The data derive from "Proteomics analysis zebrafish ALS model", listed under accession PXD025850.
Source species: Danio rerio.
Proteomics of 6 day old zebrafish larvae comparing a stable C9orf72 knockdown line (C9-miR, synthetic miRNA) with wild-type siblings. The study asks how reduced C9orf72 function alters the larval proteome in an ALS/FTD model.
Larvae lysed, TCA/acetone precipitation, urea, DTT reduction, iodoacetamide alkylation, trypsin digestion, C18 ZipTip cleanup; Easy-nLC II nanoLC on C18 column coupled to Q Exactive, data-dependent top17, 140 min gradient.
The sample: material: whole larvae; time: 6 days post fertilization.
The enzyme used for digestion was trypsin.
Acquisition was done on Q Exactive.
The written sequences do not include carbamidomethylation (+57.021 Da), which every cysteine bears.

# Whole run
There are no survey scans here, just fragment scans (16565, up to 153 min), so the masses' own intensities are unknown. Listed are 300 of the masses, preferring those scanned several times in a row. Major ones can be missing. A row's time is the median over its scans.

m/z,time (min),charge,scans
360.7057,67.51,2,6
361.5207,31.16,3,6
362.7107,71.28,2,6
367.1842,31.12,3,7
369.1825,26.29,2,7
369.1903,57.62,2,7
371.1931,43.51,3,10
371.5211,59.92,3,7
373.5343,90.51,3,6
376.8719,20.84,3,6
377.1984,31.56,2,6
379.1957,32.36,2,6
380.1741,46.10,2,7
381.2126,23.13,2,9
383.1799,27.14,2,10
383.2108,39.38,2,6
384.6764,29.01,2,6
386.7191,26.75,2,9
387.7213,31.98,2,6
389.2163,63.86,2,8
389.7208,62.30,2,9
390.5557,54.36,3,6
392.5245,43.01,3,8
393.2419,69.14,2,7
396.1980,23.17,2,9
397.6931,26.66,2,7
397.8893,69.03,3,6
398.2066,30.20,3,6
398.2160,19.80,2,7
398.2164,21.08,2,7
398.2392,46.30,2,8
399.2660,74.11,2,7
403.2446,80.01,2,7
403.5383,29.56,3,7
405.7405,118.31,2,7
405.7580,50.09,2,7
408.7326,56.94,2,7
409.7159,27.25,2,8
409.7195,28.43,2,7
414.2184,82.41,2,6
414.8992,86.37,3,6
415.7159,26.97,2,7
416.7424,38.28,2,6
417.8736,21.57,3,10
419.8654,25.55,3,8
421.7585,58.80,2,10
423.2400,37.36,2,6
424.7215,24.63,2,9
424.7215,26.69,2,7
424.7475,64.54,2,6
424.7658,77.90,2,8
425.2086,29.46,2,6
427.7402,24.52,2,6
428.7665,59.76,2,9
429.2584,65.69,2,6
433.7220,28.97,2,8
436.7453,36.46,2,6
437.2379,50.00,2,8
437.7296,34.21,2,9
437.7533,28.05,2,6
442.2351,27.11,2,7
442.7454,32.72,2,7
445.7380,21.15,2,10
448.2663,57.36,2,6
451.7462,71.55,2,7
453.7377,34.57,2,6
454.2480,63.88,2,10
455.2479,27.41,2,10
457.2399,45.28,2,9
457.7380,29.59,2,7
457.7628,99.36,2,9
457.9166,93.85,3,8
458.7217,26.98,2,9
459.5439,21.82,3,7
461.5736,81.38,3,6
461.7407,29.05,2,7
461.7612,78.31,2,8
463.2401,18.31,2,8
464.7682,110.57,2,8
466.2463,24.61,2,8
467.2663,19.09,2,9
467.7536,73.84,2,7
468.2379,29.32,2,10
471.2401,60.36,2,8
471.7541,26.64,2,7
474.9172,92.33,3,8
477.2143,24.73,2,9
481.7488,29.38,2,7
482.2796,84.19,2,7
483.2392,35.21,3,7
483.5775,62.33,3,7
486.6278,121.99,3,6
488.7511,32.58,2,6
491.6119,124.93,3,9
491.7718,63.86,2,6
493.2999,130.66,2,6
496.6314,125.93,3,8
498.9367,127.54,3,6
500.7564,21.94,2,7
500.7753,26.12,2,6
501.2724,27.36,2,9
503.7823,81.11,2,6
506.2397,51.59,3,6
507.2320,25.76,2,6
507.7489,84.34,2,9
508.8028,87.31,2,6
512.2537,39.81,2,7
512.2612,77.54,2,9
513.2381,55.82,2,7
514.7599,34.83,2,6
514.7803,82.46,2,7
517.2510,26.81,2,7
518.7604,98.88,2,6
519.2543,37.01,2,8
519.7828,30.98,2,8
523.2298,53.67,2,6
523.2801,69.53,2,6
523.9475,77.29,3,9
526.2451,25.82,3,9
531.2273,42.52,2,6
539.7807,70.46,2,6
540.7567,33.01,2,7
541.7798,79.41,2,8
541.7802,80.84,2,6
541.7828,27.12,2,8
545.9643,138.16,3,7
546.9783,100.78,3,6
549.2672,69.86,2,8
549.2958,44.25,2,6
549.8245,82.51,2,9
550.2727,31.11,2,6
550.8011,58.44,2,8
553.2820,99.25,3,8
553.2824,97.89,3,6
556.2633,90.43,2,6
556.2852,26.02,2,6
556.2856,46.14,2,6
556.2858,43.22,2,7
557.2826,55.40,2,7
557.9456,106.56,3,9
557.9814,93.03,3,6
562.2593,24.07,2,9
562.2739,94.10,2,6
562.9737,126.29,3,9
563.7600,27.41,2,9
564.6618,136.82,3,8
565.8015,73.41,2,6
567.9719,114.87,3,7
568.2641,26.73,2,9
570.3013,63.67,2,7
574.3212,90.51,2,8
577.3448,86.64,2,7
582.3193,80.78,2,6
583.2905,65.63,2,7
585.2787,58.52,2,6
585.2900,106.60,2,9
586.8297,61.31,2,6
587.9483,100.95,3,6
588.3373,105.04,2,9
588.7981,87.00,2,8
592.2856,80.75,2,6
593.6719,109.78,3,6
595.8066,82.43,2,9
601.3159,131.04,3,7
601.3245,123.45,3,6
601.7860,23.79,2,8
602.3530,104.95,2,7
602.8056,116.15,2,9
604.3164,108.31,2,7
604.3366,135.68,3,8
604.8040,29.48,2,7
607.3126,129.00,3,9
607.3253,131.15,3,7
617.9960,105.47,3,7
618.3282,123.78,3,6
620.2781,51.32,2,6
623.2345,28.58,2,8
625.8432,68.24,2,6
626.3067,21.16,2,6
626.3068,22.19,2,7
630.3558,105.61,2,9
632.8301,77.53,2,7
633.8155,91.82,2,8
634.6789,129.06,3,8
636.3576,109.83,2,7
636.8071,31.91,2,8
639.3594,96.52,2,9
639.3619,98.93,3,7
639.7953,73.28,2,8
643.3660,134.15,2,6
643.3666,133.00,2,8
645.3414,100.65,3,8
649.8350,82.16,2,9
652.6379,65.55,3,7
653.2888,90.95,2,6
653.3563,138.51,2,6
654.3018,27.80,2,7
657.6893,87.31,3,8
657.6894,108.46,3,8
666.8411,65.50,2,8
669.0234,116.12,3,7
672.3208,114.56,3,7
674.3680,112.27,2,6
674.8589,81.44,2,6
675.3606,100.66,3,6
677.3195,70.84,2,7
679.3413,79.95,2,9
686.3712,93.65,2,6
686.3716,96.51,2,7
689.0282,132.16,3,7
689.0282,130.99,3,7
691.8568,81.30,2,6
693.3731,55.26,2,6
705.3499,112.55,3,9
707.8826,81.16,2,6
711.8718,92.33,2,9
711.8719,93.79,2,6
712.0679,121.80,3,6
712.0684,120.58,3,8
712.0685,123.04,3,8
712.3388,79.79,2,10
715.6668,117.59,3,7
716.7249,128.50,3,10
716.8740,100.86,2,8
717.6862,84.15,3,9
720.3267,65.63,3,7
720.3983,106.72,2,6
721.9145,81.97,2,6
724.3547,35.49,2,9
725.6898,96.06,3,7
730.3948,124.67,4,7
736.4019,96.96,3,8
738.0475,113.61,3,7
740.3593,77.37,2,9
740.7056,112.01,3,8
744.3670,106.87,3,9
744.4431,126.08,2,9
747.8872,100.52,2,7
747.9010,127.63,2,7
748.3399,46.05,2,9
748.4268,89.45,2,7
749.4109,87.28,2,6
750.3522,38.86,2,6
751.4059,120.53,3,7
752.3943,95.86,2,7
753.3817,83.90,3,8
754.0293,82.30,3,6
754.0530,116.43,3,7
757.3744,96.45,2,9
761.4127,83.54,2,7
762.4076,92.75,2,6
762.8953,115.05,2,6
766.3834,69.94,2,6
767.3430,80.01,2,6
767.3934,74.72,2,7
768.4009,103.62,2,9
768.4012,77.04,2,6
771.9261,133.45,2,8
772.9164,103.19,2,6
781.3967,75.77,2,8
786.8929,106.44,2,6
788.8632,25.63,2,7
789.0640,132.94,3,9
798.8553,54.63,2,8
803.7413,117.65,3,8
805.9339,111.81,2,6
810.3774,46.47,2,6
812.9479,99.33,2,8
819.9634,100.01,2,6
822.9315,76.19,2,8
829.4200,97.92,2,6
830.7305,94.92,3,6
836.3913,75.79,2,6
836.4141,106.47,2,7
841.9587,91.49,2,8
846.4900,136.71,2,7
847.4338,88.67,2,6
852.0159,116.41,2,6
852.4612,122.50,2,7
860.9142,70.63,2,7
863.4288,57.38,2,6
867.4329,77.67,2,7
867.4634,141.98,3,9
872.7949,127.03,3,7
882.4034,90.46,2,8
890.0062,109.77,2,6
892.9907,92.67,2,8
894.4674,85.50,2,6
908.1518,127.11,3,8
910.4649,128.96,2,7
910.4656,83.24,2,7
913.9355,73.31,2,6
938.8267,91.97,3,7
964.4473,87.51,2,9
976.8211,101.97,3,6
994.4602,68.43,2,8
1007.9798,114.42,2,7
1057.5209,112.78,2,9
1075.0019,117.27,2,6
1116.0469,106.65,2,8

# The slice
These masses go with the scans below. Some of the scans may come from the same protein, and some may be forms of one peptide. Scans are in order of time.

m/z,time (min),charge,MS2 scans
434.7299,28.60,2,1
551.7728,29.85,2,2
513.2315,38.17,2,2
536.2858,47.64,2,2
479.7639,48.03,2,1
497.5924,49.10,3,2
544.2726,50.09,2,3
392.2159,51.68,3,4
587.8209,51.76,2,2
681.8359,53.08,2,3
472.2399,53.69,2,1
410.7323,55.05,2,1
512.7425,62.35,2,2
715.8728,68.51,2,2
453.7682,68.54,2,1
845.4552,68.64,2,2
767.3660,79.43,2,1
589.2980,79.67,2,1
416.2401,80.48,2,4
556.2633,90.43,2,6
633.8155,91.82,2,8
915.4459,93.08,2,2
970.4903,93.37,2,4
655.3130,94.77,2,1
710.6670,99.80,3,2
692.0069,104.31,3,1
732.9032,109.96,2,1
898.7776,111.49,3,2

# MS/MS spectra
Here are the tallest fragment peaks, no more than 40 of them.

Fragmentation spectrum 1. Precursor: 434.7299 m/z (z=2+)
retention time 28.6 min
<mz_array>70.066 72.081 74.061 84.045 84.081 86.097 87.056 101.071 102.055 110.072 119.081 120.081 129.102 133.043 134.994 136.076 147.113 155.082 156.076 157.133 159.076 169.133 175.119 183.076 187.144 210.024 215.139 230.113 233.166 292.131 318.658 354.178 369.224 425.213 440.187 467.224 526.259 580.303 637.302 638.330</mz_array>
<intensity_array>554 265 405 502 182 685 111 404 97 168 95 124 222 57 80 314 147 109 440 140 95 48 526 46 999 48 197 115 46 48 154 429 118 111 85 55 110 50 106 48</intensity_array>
Best candidate: TLQTAPTH
Confidence: 98%
Protein: Myg1 exonuclease (myg1, A0A140LG01)
Peak annotations:
mz,ion
156.076,y1
354.178,y3
425.213,y4
526.259,y5
215.139,b2
637.302,y6-NH3
318.658,y6-H2O²⁺
74.061,a1
187.144,a2
230.113,internal QT
70.066,Imm-P
84.045,Imm-Q-NH3
86.097,Imm-L/I
101.071,Imm-Q
110.072,Imm-H

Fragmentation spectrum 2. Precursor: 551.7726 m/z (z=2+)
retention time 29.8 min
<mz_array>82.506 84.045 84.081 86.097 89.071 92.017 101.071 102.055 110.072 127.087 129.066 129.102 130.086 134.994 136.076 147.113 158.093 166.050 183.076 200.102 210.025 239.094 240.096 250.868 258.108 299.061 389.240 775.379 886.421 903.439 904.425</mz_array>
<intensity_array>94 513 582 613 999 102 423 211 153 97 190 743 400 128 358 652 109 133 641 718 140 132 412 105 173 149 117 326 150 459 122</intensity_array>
Best candidate: AQQEQELEK
Confidence: 99%
Protein: DnaJ homolog subfamily C member 11 (dnajc11a, Q802X9)
Peak annotations:
mz,ion
147.113,y1
389.240,y3
775.379,y6
903.439,y7
200.102,b2
129.102,y1-H2O
130.086,y1-NH3
886.421,y7-NH3
183.076,b2-NH3
240.096,internal QE-H2O
258.108,internal QE
84.045,Imm-E-H2O
84.081,Imm-K-NH3
86.097,Imm-L/I
101.071,Imm-Q
102.055,Imm-E

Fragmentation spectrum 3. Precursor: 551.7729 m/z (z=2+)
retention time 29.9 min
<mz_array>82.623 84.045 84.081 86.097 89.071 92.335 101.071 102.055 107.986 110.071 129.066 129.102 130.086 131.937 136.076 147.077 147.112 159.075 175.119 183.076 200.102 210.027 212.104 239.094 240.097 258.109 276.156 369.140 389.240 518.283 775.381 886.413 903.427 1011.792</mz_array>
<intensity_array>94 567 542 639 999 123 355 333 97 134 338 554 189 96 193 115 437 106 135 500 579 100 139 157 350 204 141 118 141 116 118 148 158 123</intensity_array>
The same precursor as scan 2 and at about the same time. Recurring here: that scan's b2, y1, y3, y6 and y7.
Best candidate: AQQEQELEK
Confidence: 99%
Protein: DnaJ homolog subfamily C member 11 (dnajc11a, Q802X9)
Peak annotations:
mz,ion
147.112,y1
276.156,y2
389.240,y3
518.283,y4
775.381,y6
903.427,y7
200.102,b2
129.102,y1-H2O
130.086,y1-NH3
886.413,y7-NH3
183.076,b2-NH3
84.045,Imm-E-H2O
84.081,Imm-K-NH3
86.097,Imm-L/I
101.071,Imm-Q
102.055,Imm-E

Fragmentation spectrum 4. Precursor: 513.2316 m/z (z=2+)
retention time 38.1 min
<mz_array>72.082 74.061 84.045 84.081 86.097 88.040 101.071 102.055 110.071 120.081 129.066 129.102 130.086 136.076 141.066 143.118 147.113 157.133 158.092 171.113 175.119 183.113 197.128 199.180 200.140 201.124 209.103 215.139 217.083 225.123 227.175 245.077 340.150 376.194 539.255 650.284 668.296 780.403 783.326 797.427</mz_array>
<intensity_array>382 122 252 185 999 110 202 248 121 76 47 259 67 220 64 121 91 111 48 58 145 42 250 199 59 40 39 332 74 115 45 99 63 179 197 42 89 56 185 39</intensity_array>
Best candidate: ELDEYSNR
Confidence: 99%
Protein: Arachidonate--CoA ligase (slc27a4, Q567D7)
Peak annotations:
mz,ion
175.119,y1
376.194,y3
539.255,y4
668.296,y5
783.326,y6
158.092,y1-NH3
650.284,y5-H2O
225.123,b2-H2O
340.150,b3-H2O
102.055,a1
215.139,a2
217.083,internal DE-CO
245.077,internal DE
84.045,Imm-E-H2O
86.097,Imm-L/I
88.040,Imm-D
136.076,Imm-Y

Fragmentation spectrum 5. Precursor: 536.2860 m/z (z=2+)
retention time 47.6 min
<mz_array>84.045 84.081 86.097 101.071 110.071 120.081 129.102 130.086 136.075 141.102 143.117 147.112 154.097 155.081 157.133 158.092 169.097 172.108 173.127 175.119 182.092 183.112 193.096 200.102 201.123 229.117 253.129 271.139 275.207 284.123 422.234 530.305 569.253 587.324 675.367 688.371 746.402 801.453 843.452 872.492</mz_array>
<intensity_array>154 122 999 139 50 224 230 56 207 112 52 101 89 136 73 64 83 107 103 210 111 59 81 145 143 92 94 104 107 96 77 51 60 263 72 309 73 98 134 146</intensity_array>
Best candidate: IDPADLGDKK
Confidence: 99%
Protein: Arrestin 3a, retinal (X-arrestin) isoform X1 (arr3a, A0AC58GJK7)
Peak annotations:
mz,ion
147.112,y1
275.207,y2
675.367,y6
746.402,y7
843.452,y8
422.234,y8²⁺
229.117,b2
129.102,y1-H2O
130.086,y1-NH3
201.123,a2
284.123,internal DPA
569.253,internal PADLGD
84.081,Imm-K-NH3
86.097,Imm-L/I
Probably mixed in: QAALTGGGQLR, charge 2, m/z 536.30; its peaks: y1 175.119, b2 200.102, b3 271.139, y5 530.305, y6 587.324, y7 688.371, y8 801.453, y9 872.492

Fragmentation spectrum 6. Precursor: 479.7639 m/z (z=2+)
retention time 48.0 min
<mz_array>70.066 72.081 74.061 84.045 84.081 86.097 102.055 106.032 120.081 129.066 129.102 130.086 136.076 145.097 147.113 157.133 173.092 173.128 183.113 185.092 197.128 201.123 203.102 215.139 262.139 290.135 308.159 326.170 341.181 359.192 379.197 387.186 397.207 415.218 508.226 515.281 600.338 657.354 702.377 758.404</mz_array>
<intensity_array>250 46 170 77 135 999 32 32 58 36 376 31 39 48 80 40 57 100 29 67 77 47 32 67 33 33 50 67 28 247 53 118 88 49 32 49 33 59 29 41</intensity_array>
Best candidate: LSTGGALPDK
Confidence: 99%
Protein: Elastase 3 like isoform X1 (ela3l, A0A8M9QDY3)
Peak annotations:
mz,ion
147.113,y1
262.139,y2
657.354,y7
758.404,y8
201.123,b2
359.192,b4
600.338,b7
129.102,y1-H2O
130.086,y1-NH3
183.113,b2-H2O
341.181,b4-H2O
173.128,a2
129.066,internal GA
326.170,internal LPD
397.207,internal ALPD
70.066,Imm-P
74.061,Imm-T
84.081,Imm-K-NH3
86.097,Imm-L/I

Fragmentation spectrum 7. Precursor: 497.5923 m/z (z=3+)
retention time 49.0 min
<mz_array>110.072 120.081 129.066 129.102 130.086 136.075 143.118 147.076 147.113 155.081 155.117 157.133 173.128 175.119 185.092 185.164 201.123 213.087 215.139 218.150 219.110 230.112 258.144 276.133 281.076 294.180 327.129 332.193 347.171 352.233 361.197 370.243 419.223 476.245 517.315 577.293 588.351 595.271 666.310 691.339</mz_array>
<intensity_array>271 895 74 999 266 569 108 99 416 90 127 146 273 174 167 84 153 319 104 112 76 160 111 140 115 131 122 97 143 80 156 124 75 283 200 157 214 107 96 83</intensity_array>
Best candidate: KIQFAPDNTGSGQK
Confidence: 99%
Protein: Arrestin 3a, retinal (X-arrestin) isoform X1 (arr3a, A0AC58GJK7)
Peak annotations:
mz,ion
147.113,y1
332.193,y3
419.223,y4
476.245,y5
577.293,y6
691.339,y7
370.243,b3
517.315,b4
588.351,b5
129.102,y1-H2O
130.086,y1-NH3
258.144,y2-NH3
230.112,y5-NH3²⁺
352.233,b3-H2O
327.129,internal PDN
347.171,internal QFA
120.081,Imm-F

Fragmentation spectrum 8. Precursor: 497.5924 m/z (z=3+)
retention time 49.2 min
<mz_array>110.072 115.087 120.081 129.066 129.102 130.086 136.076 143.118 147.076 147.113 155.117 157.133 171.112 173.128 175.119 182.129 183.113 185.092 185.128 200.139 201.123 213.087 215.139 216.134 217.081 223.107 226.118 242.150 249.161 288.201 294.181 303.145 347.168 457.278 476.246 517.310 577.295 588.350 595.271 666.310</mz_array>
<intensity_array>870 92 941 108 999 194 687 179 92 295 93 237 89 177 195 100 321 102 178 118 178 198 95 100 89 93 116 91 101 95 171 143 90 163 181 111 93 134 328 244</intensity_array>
Same precursor as scan 7 and at about the same time. Shared peaks include that scan's b4, b5, y1, y5 and y6.
Best candidate: KIQFAPDNTGSGQK
Confidence: 90%
Protein: Arrestin 3a, retinal (X-arrestin) isoform X1 (arr3a, A0AC58GJK7)
Peak annotations:
mz,ion
147.113,y1
476.246,y5
577.295,y6
517.310,b4
588.350,b5
129.102,y1-H2O
130.086,y1-NH3
347.168,internal QFA
120.081,Imm-F

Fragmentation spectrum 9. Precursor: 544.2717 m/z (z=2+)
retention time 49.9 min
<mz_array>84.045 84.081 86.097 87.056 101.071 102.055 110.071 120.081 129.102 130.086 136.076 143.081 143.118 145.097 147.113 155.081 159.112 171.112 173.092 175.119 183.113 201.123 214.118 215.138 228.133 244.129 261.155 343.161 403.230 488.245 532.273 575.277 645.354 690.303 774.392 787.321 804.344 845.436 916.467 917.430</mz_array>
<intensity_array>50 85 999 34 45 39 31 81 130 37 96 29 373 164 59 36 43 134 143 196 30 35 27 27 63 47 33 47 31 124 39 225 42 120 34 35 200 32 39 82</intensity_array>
Best candidate: GIINDSPTDR
Confidence: 99%
Protein: Sodium/potassium-transporting ATPase subunit beta (atp1b4, E7F9R1)
Peak annotations:
mz,ion
175.119,y1
488.245,y4
575.277,y5
690.303,y6
804.344,y7
917.430,y8
171.112,b2
787.321,y7-NH3
143.118,a2
228.133,internal IN
343.161,internal IND
86.097,Imm-L/I
87.056,Imm-N

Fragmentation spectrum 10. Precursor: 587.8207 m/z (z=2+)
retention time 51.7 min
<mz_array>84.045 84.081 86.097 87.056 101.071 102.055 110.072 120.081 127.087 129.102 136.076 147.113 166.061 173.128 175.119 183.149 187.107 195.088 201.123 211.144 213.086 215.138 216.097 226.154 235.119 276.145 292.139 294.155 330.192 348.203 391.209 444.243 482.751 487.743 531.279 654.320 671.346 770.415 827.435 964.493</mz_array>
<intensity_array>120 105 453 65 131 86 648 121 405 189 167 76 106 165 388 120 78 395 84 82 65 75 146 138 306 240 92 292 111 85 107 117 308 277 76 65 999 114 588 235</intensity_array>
Best candidate: IPHGVPGVQDR
Confidence: 99%
Protein: Collapsin response mediator protein 5.1 (dpysl5a, Q52PJ7)
Peak annotations:
mz,ion
175.119,y1
671.346,y6
770.415,y7
827.435,y8
964.493,y9
482.751,y9²⁺
531.279,y10²⁺
211.144,b2
348.203,b3
654.320,y6-NH3
330.192,b3-H2O
183.149,a2
195.088,internal HG
235.119,internal PH
292.139,internal PHG
294.155,internal HGV
391.209,internal PHGV
84.045,Imm-Q-NH3
86.097,Imm-L/I
101.071,Imm-Q
110.072,Imm-H

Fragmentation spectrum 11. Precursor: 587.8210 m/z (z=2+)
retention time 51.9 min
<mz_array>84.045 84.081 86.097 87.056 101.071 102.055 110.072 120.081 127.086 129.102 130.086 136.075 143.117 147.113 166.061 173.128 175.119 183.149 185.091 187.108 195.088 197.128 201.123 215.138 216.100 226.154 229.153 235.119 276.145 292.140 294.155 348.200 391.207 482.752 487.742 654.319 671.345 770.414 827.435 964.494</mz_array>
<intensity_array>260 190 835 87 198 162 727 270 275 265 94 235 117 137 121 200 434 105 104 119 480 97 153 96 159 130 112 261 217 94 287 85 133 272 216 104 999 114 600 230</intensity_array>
Same precursor as scan 10 and at about the same time. Recurring here: that scan's b3, y1, y6, y7, y8, y9 and y9²⁺.
Best candidate: IPHGVPGVQDR
Confidence: 99%
Protein: Collapsin response mediator protein 5.1 (dpysl5a, Q52PJ7)
Peak annotations:
mz,ion
175.119,y1
671.345,y6
770.414,y7
827.435,y8
964.494,y9
482.752,y9²⁺
348.200,b3
654.319,y6-NH3
183.149,a2
195.088,internal HG
197.128,internal VP
235.119,internal PH
292.140,internal PHG
294.155,internal HGV
391.207,internal PHGV
84.045,Imm-Q-NH3
86.097,Imm-L/I
101.071,Imm-Q
110.072,Imm-H

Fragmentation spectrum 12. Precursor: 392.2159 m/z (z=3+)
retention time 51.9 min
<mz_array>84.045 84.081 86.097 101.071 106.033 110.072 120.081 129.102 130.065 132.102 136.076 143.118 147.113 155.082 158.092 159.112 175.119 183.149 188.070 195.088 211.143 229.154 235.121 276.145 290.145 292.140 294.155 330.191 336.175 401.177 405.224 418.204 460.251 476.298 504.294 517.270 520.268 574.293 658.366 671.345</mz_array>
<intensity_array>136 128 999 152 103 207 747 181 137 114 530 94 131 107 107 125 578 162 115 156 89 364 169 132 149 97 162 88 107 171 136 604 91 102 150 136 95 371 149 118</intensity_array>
Same neutral mass as scan 10, in a different charge state and at about the same time. The peaks in common include scan 10's b2, y1 and y6.
Best candidate: IPHGVPGVQDR
Confidence: 99%
Protein: Collapsin response mediator protein 5.1 (dpysl5a, Q52PJ7)
Peak annotations:
mz,ion
175.119,y1
290.145,y2
418.204,y3
517.270,y4
574.293,y5
671.345,y6
336.175,y6²⁺
211.143,b2
405.224,b4
504.294,b5
658.366,b7
158.092,y1-NH3
401.177,y3-NH3
330.191,b3-H2O
183.149,a2
476.298,a5
155.082,internal PG
195.088,internal HG
292.140,internal PHG
294.155,internal HGV
84.045,Imm-Q-NH3
86.097,Imm-L/I
101.071,Imm-Q
110.072,Imm-H

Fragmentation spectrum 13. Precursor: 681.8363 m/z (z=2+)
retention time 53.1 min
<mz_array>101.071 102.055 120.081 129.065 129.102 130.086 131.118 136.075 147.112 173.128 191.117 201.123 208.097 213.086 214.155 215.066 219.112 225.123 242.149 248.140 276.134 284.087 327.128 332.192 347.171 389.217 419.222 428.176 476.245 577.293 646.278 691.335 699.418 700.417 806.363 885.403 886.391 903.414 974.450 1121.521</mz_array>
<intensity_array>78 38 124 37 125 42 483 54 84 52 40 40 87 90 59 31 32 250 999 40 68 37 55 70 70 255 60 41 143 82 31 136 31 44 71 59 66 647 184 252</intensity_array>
Compared with scan 7, this peptide measures about 128.10 Da lighter. The peaks in common include scan 7's y1, y3, y4, y5, y6 and y7. Moved by the same mass: that scan's b3 to 242.149 (b2 here), b4 to 389.217 (b3 here).
Best candidate: IQFAPDNTGSGQK
Confidence: 99%
Protein: Arrestin 3a, retinal (X-arrestin) isoform X1 (arr3a, A0AC58GJK7)
Peak annotations:
mz,ion
147.112,y1
332.192,y3
419.222,y4
476.245,y5
577.293,y6
691.335,y7
806.363,y8
903.414,y9
974.450,y10
1121.521,y11
242.149,b2
389.217,b3
129.102,y1-H2O
130.086,y1-NH3
885.403,y9-H2O
886.391,y9-NH3
225.123,b2-NH3
214.155,a2
191.117,internal FA-CO
213.086,internal PD
219.112,internal FA
248.140,internal QF-CO
276.134,internal QF
327.128,internal PDN
347.171,internal QFA
428.176,internal PDNT
101.071,Imm-Q
120.081,Imm-F

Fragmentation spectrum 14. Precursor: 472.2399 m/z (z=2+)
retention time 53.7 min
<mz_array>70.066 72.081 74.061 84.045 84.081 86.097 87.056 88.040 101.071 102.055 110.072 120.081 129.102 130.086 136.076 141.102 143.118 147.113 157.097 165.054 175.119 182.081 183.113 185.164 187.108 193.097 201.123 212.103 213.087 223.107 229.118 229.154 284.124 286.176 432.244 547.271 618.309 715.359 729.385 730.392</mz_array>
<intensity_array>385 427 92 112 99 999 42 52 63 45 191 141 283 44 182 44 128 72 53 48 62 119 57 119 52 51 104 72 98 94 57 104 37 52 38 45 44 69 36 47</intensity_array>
Relative to scan 5, this peptide measures about 128.09 Da lighter. Shared peaks include scan 5's b2 and y1. Moved by the same mass: that scan's y6 to 547.271 (y5 here), y7 to 618.309 (y6 here), y8 to 715.359 (y7 here).
Best candidate: IDPADLGDK
Confidence: 99%
Protein: Arrestin 3a, retinal (X-arrestin) isoform X1 (arr3a, A0AC58GJK7)
Peak annotations:
mz,ion
147.113,y1
432.244,y4
547.271,y5
618.309,y6
715.359,y7
229.118,b2
129.102,y1-H2O
130.086,y1-NH3
201.123,a2
284.124,internal DPA
70.066,Imm-P
84.081,Imm-K-NH3
86.097,Imm-L/I
88.040,Imm-D

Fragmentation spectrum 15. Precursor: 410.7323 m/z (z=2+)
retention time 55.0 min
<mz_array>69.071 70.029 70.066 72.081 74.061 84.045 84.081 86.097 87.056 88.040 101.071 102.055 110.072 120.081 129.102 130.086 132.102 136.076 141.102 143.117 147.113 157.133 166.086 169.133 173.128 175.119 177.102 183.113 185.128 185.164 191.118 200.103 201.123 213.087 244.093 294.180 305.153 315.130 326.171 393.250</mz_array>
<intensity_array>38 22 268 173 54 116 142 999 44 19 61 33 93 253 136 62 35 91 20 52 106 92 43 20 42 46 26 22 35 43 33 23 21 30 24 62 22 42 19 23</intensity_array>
Best candidate: IAQDVFK
Confidence: 90%
Protein: Arachidonate--CoA ligase (slc27a4, Q567D7)
Peak annotations:
mz,ion
147.113,y1
294.180,y2
393.250,y3
185.128,b2
129.102,y1-H2O
130.086,y1-NH3
157.133,a2
200.103,internal AQ
244.093,internal QD
315.130,internal AQD
72.081,Imm-V
84.045,Imm-Q-NH3
84.081,Imm-K-NH3
86.097,Imm-L/I
88.040,Imm-D
101.071,Imm-Q
120.081,Imm-F

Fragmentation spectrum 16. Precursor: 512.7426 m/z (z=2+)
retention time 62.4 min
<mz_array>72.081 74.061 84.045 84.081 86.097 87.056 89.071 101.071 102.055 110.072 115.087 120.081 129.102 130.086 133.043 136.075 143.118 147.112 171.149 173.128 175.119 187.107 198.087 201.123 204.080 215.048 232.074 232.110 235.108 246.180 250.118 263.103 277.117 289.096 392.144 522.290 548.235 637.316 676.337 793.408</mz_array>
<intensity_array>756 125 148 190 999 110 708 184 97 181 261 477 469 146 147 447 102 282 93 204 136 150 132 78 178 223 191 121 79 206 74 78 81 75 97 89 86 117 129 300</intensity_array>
Best candidate: ACGVDFEVK
Confidence: 99%
Protein: Arrestin 3a, retinal (X-arrestin) isoform X1 (arr3a, A0AC58GJK7)
Peak annotations:
mz,ion
147.112,y1
246.180,y2
522.290,y4
637.316,y5
793.408,y7
232.074,b2
289.096,b3
129.102,y1-H2O
130.086,y1-NH3
204.080,a2
392.144,internal DFE
72.081,Imm-V
84.045,Imm-E-H2O
84.081,Imm-K-NH3
102.055,Imm-E
120.081,Imm-F
133.043,Imm-C(cam)

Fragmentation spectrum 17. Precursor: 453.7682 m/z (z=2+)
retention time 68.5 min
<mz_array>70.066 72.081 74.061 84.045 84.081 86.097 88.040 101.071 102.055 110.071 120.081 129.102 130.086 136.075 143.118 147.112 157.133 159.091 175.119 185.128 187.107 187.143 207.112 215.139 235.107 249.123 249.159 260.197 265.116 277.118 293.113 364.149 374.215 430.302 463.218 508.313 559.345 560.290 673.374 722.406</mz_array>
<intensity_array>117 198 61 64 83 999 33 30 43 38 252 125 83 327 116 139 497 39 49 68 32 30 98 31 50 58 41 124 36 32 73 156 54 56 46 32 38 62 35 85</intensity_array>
Best candidate: IADVFTLK
Confidence: 60%
Protein: Uncharacterized protein (LOC101886464, A0AC58JD51), if the peptide is right
Peak annotations:
mz,ion
147.112,y1
260.197,y2
508.313,y4
722.406,y6
185.128,b2
129.102,y1-H2O
130.086,y1-NH3
157.133,a2
187.143,internal TL-CO
215.139,internal TL
249.123,internal FT
463.218,internal DVFT
72.081,Imm-V
74.061,Imm-T
84.081,Imm-K-NH3
86.097,Imm-L/I
88.040,Imm-D
120.081,Imm-F

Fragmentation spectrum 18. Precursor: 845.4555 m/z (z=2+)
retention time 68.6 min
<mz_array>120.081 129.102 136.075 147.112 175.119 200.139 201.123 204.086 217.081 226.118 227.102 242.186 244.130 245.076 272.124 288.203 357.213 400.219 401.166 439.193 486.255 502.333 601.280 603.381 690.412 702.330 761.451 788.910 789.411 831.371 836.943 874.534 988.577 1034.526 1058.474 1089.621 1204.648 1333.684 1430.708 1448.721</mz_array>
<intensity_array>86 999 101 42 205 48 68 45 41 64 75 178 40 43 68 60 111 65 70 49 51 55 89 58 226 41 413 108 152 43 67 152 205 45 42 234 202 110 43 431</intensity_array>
Best candidate: LKDEDTNLASTTIIR
Confidence: 99%
Protein: Arrestin 3a, retinal (X-arrestin) isoform X1 (arr3a, A0AC58GJK7)
Peak annotations:
mz,ion
175.119,y1
288.203,y2
502.333,y4
603.381,y5
690.412,y6
761.451,y7
874.534,y8
988.577,y9
1089.621,y10
1204.648,y11
1333.684,y12
1448.721,y13
788.910,y14²⁺
242.186,b2
357.213,b3
486.255,b4
601.280,b5
702.330,b6
1430.708,y13-H2O
836.943,parent-NH3²⁺
217.081,internal DT
244.130,internal KD
245.076,internal DE
400.219,internal TNLA
789.411,y14²⁺ iso1

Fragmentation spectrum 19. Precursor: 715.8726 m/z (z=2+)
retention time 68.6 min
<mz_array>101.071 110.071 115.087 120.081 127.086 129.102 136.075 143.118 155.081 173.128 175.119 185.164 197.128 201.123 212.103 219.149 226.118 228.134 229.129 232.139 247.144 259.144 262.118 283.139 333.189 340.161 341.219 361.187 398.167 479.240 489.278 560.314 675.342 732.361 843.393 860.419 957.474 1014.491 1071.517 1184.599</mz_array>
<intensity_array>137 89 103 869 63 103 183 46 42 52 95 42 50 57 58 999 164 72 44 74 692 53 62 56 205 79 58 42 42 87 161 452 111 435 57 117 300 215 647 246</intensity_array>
Best candidate: FVIGGPQGDAGVTGR
Confidence: 99%
Protein: a variant or close relative of S-adenosylmethionine synthase (mat2aa, F1QYU7)
Peak annotations:
mz,ion
175.119,y1
232.139,y2
333.189,y3
489.278,y5
560.314,y6
675.342,y7
732.361,y8
860.419,y9
957.474,y10
479.240,y10²⁺
1014.491,y11
1071.517,y12
1184.599,y13
247.144,b2
843.393,y9-NH3
219.149,a2
127.086,internal GP-CO
155.081,internal GP
173.128,internal VT-CO
201.123,internal VT
212.103,internal GGP
226.118,internal PQ
228.134,internal IGG
283.139,internal GPQ
340.161,internal GGPQ
398.167,internal PQGD
101.071,Imm-Q
120.081,Imm-F

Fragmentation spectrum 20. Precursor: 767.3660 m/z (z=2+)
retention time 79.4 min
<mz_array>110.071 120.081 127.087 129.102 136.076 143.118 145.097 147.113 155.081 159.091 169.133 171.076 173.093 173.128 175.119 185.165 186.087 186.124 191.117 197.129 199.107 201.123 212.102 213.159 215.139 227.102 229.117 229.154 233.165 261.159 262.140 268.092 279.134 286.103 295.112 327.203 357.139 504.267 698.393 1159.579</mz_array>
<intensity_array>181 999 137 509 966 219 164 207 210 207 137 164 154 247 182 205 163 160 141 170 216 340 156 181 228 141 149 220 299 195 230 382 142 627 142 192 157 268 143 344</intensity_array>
Best candidate: DSTAGGAEDLLLEDK
Confidence: 90%
Protein: Sodium/potassium-transporting ATPase subunit beta (atp1b4, E7F9R1)
Peak annotations:
mz,ion
147.113,y1
262.140,y2
504.267,y4
1159.579,y11
129.102,y1-H2O
286.103,b3-H2O
357.139,b4-H2O

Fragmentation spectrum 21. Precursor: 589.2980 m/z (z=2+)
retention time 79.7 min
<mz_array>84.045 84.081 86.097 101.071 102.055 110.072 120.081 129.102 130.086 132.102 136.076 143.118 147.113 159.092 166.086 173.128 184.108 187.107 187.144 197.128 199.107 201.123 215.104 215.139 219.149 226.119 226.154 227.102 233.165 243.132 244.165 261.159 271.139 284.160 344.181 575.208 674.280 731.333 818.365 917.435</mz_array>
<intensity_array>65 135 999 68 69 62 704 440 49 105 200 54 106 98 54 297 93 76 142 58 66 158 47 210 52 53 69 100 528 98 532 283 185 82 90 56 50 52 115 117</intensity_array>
Best candidate: LFVSGEWDPK
Confidence: 99%
Protein: Arachidonate--CoA ligase (slc27a4, Q567D7)
Peak annotations:
mz,ion
147.113,y1
244.165,y2
731.333,y6
818.365,y7
917.435,y8
261.159,b2
129.102,y1-H2O
130.086,y1-NH3
226.154,y2-H2O
233.165,a2
187.107,internal VS
84.045,Imm-E-H2O
84.081,Imm-K-NH3
86.097,Imm-L/I
102.055,Imm-E
120.081,Imm-F
159.092,Imm-W

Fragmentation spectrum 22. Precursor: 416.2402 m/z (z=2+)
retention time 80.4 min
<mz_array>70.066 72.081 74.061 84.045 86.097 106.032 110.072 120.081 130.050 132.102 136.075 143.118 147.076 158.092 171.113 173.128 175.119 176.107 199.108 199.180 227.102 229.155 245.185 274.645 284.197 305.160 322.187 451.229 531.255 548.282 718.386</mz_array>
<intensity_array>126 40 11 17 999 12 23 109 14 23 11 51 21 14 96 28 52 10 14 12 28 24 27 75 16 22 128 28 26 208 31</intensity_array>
Best candidate: IGPELFR
Confidence: 60%
Protein: Collagen alpha-6(VI) chain (col6a4a, A0AB32TBZ3), if the peptide is right
Peak annotations:
mz,ion
175.119,y1
322.187,y2
718.386,y6
171.113,b2
158.092,y1-NH3
305.160,y2-NH3
143.118,a2
199.108,internal PE-CO
227.102,internal PE
70.066,Imm-P
84.045,Imm-E-H2O
86.097,Imm-L/I
120.081,Imm-F

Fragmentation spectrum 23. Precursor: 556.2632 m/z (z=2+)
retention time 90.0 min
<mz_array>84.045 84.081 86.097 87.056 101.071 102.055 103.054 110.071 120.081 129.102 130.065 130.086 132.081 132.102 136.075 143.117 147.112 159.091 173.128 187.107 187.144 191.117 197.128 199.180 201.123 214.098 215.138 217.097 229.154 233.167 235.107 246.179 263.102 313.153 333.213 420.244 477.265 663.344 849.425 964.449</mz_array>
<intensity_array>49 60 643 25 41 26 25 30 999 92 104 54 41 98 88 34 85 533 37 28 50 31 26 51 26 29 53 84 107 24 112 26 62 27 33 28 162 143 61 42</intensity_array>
Best candidate: FDWWGSSVK
Confidence: 99%
Protein: Elastase 3 like isoform X1 (ela3l, A0A8M9QDY3)
Peak annotations:
mz,ion
147.112,y1
246.179,y2
333.213,y3
420.244,y4
477.265,y5
663.344,y6
849.425,y7
964.449,y8
263.102,b2
129.102,y1-H2O
130.086,y1-NH3
229.154,y2-NH3
235.107,a2
187.107,internal SV
84.081,Imm-K-NH3
120.081,Imm-F
159.091,Imm-W

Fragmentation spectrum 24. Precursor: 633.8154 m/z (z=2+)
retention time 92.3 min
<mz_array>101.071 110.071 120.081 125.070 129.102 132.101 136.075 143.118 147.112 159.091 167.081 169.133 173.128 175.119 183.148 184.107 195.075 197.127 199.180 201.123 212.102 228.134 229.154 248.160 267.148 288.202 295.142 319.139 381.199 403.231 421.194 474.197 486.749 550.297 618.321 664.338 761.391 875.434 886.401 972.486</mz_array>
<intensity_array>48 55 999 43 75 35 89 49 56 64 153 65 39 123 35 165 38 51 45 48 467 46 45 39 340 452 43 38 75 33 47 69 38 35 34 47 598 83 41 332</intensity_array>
Best candidate: FFPNPNFDLR
Confidence: 99%
Protein: Sodium/potassium-transporting ATPase subunit beta (atp1b4, E7F9R1)
Peak annotations:
mz,ion
175.119,y1
288.202,y2
403.231,y3
550.297,y4
664.338,y5
761.391,y6
381.199,y6²⁺
875.434,y7
972.486,y8
486.749,y8²⁺
295.142,b2
267.148,a2
184.107,internal PN-CO
212.102,internal PN
474.197,internal PNFD
120.081,Imm-F

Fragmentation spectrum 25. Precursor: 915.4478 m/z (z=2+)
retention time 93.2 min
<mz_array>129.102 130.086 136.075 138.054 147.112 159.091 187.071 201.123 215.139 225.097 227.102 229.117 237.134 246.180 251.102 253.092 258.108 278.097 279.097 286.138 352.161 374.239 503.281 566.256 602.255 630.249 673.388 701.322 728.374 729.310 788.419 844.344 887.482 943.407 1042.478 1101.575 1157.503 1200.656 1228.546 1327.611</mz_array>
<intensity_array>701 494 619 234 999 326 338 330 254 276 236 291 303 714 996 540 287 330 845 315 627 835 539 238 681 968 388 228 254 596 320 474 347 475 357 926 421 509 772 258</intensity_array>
Best candidate: DYVDHVDVVDAVEGAVK
Confidence: 99%
Protein: Arrestin 3a, retinal (X-arrestin) isoform X1 (arr3a, A0AC58GJK7)
Peak annotations:
mz,ion
147.112,y1
246.180,y2
374.239,y4
503.281,y5
673.388,y7
788.419,y8
887.482,y9
1101.575,y11
279.097,b2
630.249,b5
844.344,b7
943.407,b8
1042.478,b9
1157.503,b10
1228.546,b11
1327.611,b12
129.102,y1-H2O
130.086,y1-NH3
251.102,a2
602.255,a5
187.071,internal DA
201.123,internal VE-CO
225.097,internal DH-CO
229.117,internal VE
237.134,internal HV
253.092,internal DH
258.108,internal EGA
286.138,internal VDA
352.161,internal VDH
136.075,Imm-Y

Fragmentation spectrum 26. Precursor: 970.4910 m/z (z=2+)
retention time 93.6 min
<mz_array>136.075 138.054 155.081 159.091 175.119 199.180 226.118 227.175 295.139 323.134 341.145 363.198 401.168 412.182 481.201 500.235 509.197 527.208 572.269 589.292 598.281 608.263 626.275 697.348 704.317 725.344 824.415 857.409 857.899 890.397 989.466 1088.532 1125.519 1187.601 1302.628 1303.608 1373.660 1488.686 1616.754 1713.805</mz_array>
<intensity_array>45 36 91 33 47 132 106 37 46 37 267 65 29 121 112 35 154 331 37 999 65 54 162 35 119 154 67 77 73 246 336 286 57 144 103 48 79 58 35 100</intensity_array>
Best candidate: IIPGADADVVVWDPESTR
Confidence: 99%
Protein: Collapsin response mediator protein 5.1 (dpysl5a, Q52PJ7)
Peak annotations:
mz,ion
175.119,y1
363.198,y3
589.292,y5
704.317,y6
890.397,y7
989.466,y8
1088.532,y9
1187.601,y10
1302.628,y11
1373.660,y12
1488.686,y13
1616.754,y15
1713.805,y16
857.409,y16²⁺
227.175,b2
572.269,y5-NH3
199.180,a2
155.081,internal PG
226.118,internal PGA
341.145,internal PGAD
401.168,internal DADV
412.182,internal PGADA
527.208,internal PGADAD
159.091,Imm-W

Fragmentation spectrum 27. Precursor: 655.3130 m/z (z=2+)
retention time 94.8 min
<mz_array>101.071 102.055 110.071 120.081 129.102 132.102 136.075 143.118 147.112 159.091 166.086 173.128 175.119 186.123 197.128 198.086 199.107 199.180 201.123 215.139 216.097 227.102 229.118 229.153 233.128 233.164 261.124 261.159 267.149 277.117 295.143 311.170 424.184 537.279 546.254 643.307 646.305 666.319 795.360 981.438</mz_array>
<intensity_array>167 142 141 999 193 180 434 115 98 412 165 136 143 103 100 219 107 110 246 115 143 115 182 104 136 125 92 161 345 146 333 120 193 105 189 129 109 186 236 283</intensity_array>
Best candidate: QSIWEEFTNR
Confidence: 99%
Protein: Arachidonate--CoA ligase (slc27a4, Q567D7)
Peak annotations:
mz,ion
175.119,y1
537.279,y4
666.319,y5
795.360,y6
981.438,y7
216.097,b2
198.086,b2-H2O
311.170,b3-H2O
101.071,a1
646.305,parent-H2O²⁺
173.128,internal SI-CO
201.123,internal SI
277.117,internal EF
102.055,Imm-E
120.081,Imm-F
159.091,Imm-W

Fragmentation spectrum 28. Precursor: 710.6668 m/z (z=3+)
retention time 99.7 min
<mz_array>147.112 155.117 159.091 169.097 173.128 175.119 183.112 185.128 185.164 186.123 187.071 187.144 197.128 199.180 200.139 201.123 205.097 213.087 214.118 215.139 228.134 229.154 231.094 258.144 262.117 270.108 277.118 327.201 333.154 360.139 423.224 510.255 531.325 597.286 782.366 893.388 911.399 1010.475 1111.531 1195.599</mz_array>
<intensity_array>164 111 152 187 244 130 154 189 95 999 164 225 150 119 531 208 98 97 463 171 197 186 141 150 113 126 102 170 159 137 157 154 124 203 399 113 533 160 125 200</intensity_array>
Best candidate: NVLTEEFGETVEANSSFEK
Confidence: 99%
Protein: Arrestin 3a, retinal (X-arrestin) isoform X1 (arr3a, A0AC58GJK7)
Peak annotations:
mz,ion
147.112,y1
423.224,y3
510.255,y4
597.286,y5
782.366,y7
911.399,y8
1010.475,y9
1111.531,y10
214.118,b2
327.201,b3
258.144,y2-H2O
186.123,a2
173.128,internal TV-CO
183.112,internal TV-H2O
187.071,internal GE
187.144,internal LT-CO
197.128,internal LT-H2O
201.123,internal TV
205.097,internal FG
215.139,internal LT
277.118,internal EF
360.139,internal TEE

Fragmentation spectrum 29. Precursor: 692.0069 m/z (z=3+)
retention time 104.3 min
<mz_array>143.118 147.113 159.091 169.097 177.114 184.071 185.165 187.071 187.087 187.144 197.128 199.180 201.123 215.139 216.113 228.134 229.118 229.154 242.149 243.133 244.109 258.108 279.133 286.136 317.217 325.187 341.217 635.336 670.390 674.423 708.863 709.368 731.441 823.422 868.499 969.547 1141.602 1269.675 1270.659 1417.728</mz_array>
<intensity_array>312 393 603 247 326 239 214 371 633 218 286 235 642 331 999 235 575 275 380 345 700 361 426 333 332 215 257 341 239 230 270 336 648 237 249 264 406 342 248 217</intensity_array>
Best candidate: GWGEVEFGAGDTHGPLFGLK
Confidence: 99%
Protein: DnaJ homolog subfamily C member 11 (dnajc11a, Q802X9)
Peak annotations:
mz,ion
147.113,y1
317.217,y3
674.423,y6
731.441,y7
868.499,y8
969.547,y9
1141.602,y11
1269.675,y13
635.336,y13²⁺
708.863,y14²⁺
244.109,b2
216.113,a2
159.091,Imm-W
709.368,y14²⁺ iso1

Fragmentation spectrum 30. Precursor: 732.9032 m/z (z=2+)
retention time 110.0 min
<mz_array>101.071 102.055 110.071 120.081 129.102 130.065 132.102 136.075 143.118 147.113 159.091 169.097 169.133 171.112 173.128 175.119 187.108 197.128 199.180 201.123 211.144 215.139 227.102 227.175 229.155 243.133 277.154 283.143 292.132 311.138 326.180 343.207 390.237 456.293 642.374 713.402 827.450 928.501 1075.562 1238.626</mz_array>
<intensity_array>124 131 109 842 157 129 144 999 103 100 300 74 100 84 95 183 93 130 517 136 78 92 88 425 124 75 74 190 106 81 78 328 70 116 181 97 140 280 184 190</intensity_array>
Best candidate: LLYFTNAWLPAR
Confidence: 99%
Protein: Myg1 exonuclease (myg1, A0A140LG01)
Peak annotations:
mz,ion
175.119,y1
343.207,y3
456.293,y4
642.374,y5
713.402,y6
827.450,y7
928.501,y8
1075.562,y9
1238.626,y10
227.175,b2
390.237,b3
326.180,y3-NH3
199.180,a2
169.097,internal PA
211.144,internal LP
277.154,internal LY
283.143,internal YF-CO
311.138,internal YF
120.081,Imm-F
136.075,Imm-Y
159.091,Imm-W

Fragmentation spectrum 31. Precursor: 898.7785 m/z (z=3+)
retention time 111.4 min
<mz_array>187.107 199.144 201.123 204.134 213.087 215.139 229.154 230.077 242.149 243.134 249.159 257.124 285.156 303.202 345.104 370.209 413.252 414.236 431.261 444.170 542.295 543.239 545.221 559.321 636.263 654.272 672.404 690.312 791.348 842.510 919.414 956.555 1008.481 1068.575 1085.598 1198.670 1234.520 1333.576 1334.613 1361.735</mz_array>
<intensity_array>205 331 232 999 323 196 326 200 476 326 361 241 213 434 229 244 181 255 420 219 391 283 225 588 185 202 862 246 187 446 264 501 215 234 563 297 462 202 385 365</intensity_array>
Best candidate: VVNDDFTQEADVYIENGIIQQVGK
Confidence: 99%
Protein: Collapsin response mediator protein 5.1 (dpysl5a, Q52PJ7)
Peak annotations:
mz,ion
204.134,y2
303.202,y3
431.261,y4
559.321,y5
672.404,y6
842.510,y8
956.555,y9
1085.598,y10
1198.670,y11
1361.735,y12
199.144,b2
543.239,b5
690.312,b6
791.348,b7
919.414,b8
1234.520,b11
1333.576,b12
187.107,y2-NH3
413.252,y4-H2O
414.236,y4-NH3
542.295,y5-NH3
1068.575,y10-NH3
215.139,internal IE-CO
230.077,internal ND
242.149,internal IQ
243.134,internal IE
257.124,internal QQ
285.156,internal NGI
345.104,internal NDD
370.209,internal IQQ
444.170,internal VNDD

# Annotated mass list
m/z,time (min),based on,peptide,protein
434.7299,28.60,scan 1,TLQTAPTH,myg1
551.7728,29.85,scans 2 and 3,AQQEQELEK,dnajc11a
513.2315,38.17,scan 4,ELDEYSNR,slc27a4
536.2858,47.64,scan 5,IDPADLGDKK,arr3a
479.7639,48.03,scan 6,LSTGGALPDK,ela3l
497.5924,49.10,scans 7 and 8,KIQFAPDNTGSGQK,arr3a
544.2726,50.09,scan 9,GIINDSPTDR,atp1b4
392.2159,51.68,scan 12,IPHGVPGVQDR,dpysl5a
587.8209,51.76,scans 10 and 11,IPHGVPGVQDR,dpysl5a
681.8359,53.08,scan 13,IQFAPDNTGSGQK,arr3a
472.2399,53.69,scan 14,IDPADLGDK,arr3a
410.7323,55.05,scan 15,IAQDVFK,slc27a4
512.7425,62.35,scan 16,ACGVDFEVK,arr3a
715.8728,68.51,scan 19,FVIGGPQGDAGVTGR,a variant or close relative of mat2aa
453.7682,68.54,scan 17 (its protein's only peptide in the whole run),IADVFTLK (uncertain),"Uncharacterized protein (A0AC58JD51), if the peptide is right (rests on one peptide)"
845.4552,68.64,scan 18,LKDEDTNLASTTIIR,arr3a
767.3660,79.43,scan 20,DSTAGGAEDLLLEDK,atp1b4
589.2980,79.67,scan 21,LFVSGEWDPK,slc27a4
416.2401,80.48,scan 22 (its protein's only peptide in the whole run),IGPELFR (uncertain),"col6a4a, if the peptide is right (rests on one peptide)"
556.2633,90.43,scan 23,FDWWGSSVK,ela3l
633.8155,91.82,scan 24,FFPNPNFDLR,atp1b4
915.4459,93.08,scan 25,DYVDHVDVVDAVEGAVK,arr3a
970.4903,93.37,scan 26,IIPGADADVVVWDPESTR,dpysl5a
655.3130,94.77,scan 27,QSIWEEFTNR,slc27a4
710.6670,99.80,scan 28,NVLTEEFGETVEANSSFEK,arr3a
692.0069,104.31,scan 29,GWGEVEFGAGDTHGPLFGLK,dnajc11a
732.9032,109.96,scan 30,LLYFTNAWLPAR,myg1
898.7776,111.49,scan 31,VVNDDFTQEADVYIENGIIQQVGK,dpysl5a

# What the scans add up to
- Scans 1 and 30: 2 peptides of Myg1 exonuclease (myg1, A0A140LG01). These scans cover residues 241-252 and 374-381 of its 381 residues.
- Scans 2, 3 and 29: 2 peptides of DnaJ homolog subfamily C member 11 (dnajc11a, Q802X9). These scans cover residues 211-230 and 418-426 of its 563 residues.
- Scans 4, 15, 21 and 27: 4 peptides of Arachidonate--CoA ligase (slc27a4, Q567D7). These scans cover residues 106-113, 200-209, 365-374 and 473-479 of its 643 residues.
- Scans 5, 7, 8, 13, 14, 16, 18, 25 and 28: 8 peptides of Arrestin 3a, retinal (X-arrestin) isoform X1 (arr3a, A0AC58GJK7). These scans cover residues 92-118, 204-212, 238-251, 320-338 and 361-375 of its 426 residues.
- Scans 6 and 23: 2 peptides of Elastase 3 like isoform X1 (ela3l, A0A8M9QDY3). These scans cover residues 163-172 and 189-197 of its 270 residues.
- Scans 9, 20 and 24: 3 peptides of Sodium/potassium-transporting ATPase subunit beta (atp1b4, E7F9R1). These scans cover residues 4-18, 275-284 and 325-334 of its 347 residues.
- Scans 10, 11, 12, 26 and 31: 3 peptides of Collapsin response mediator protein 5.1 (dpysl5a, Q52PJ7). These scans cover residues 17-40, 344-354 and 394-411 of its 564 residues.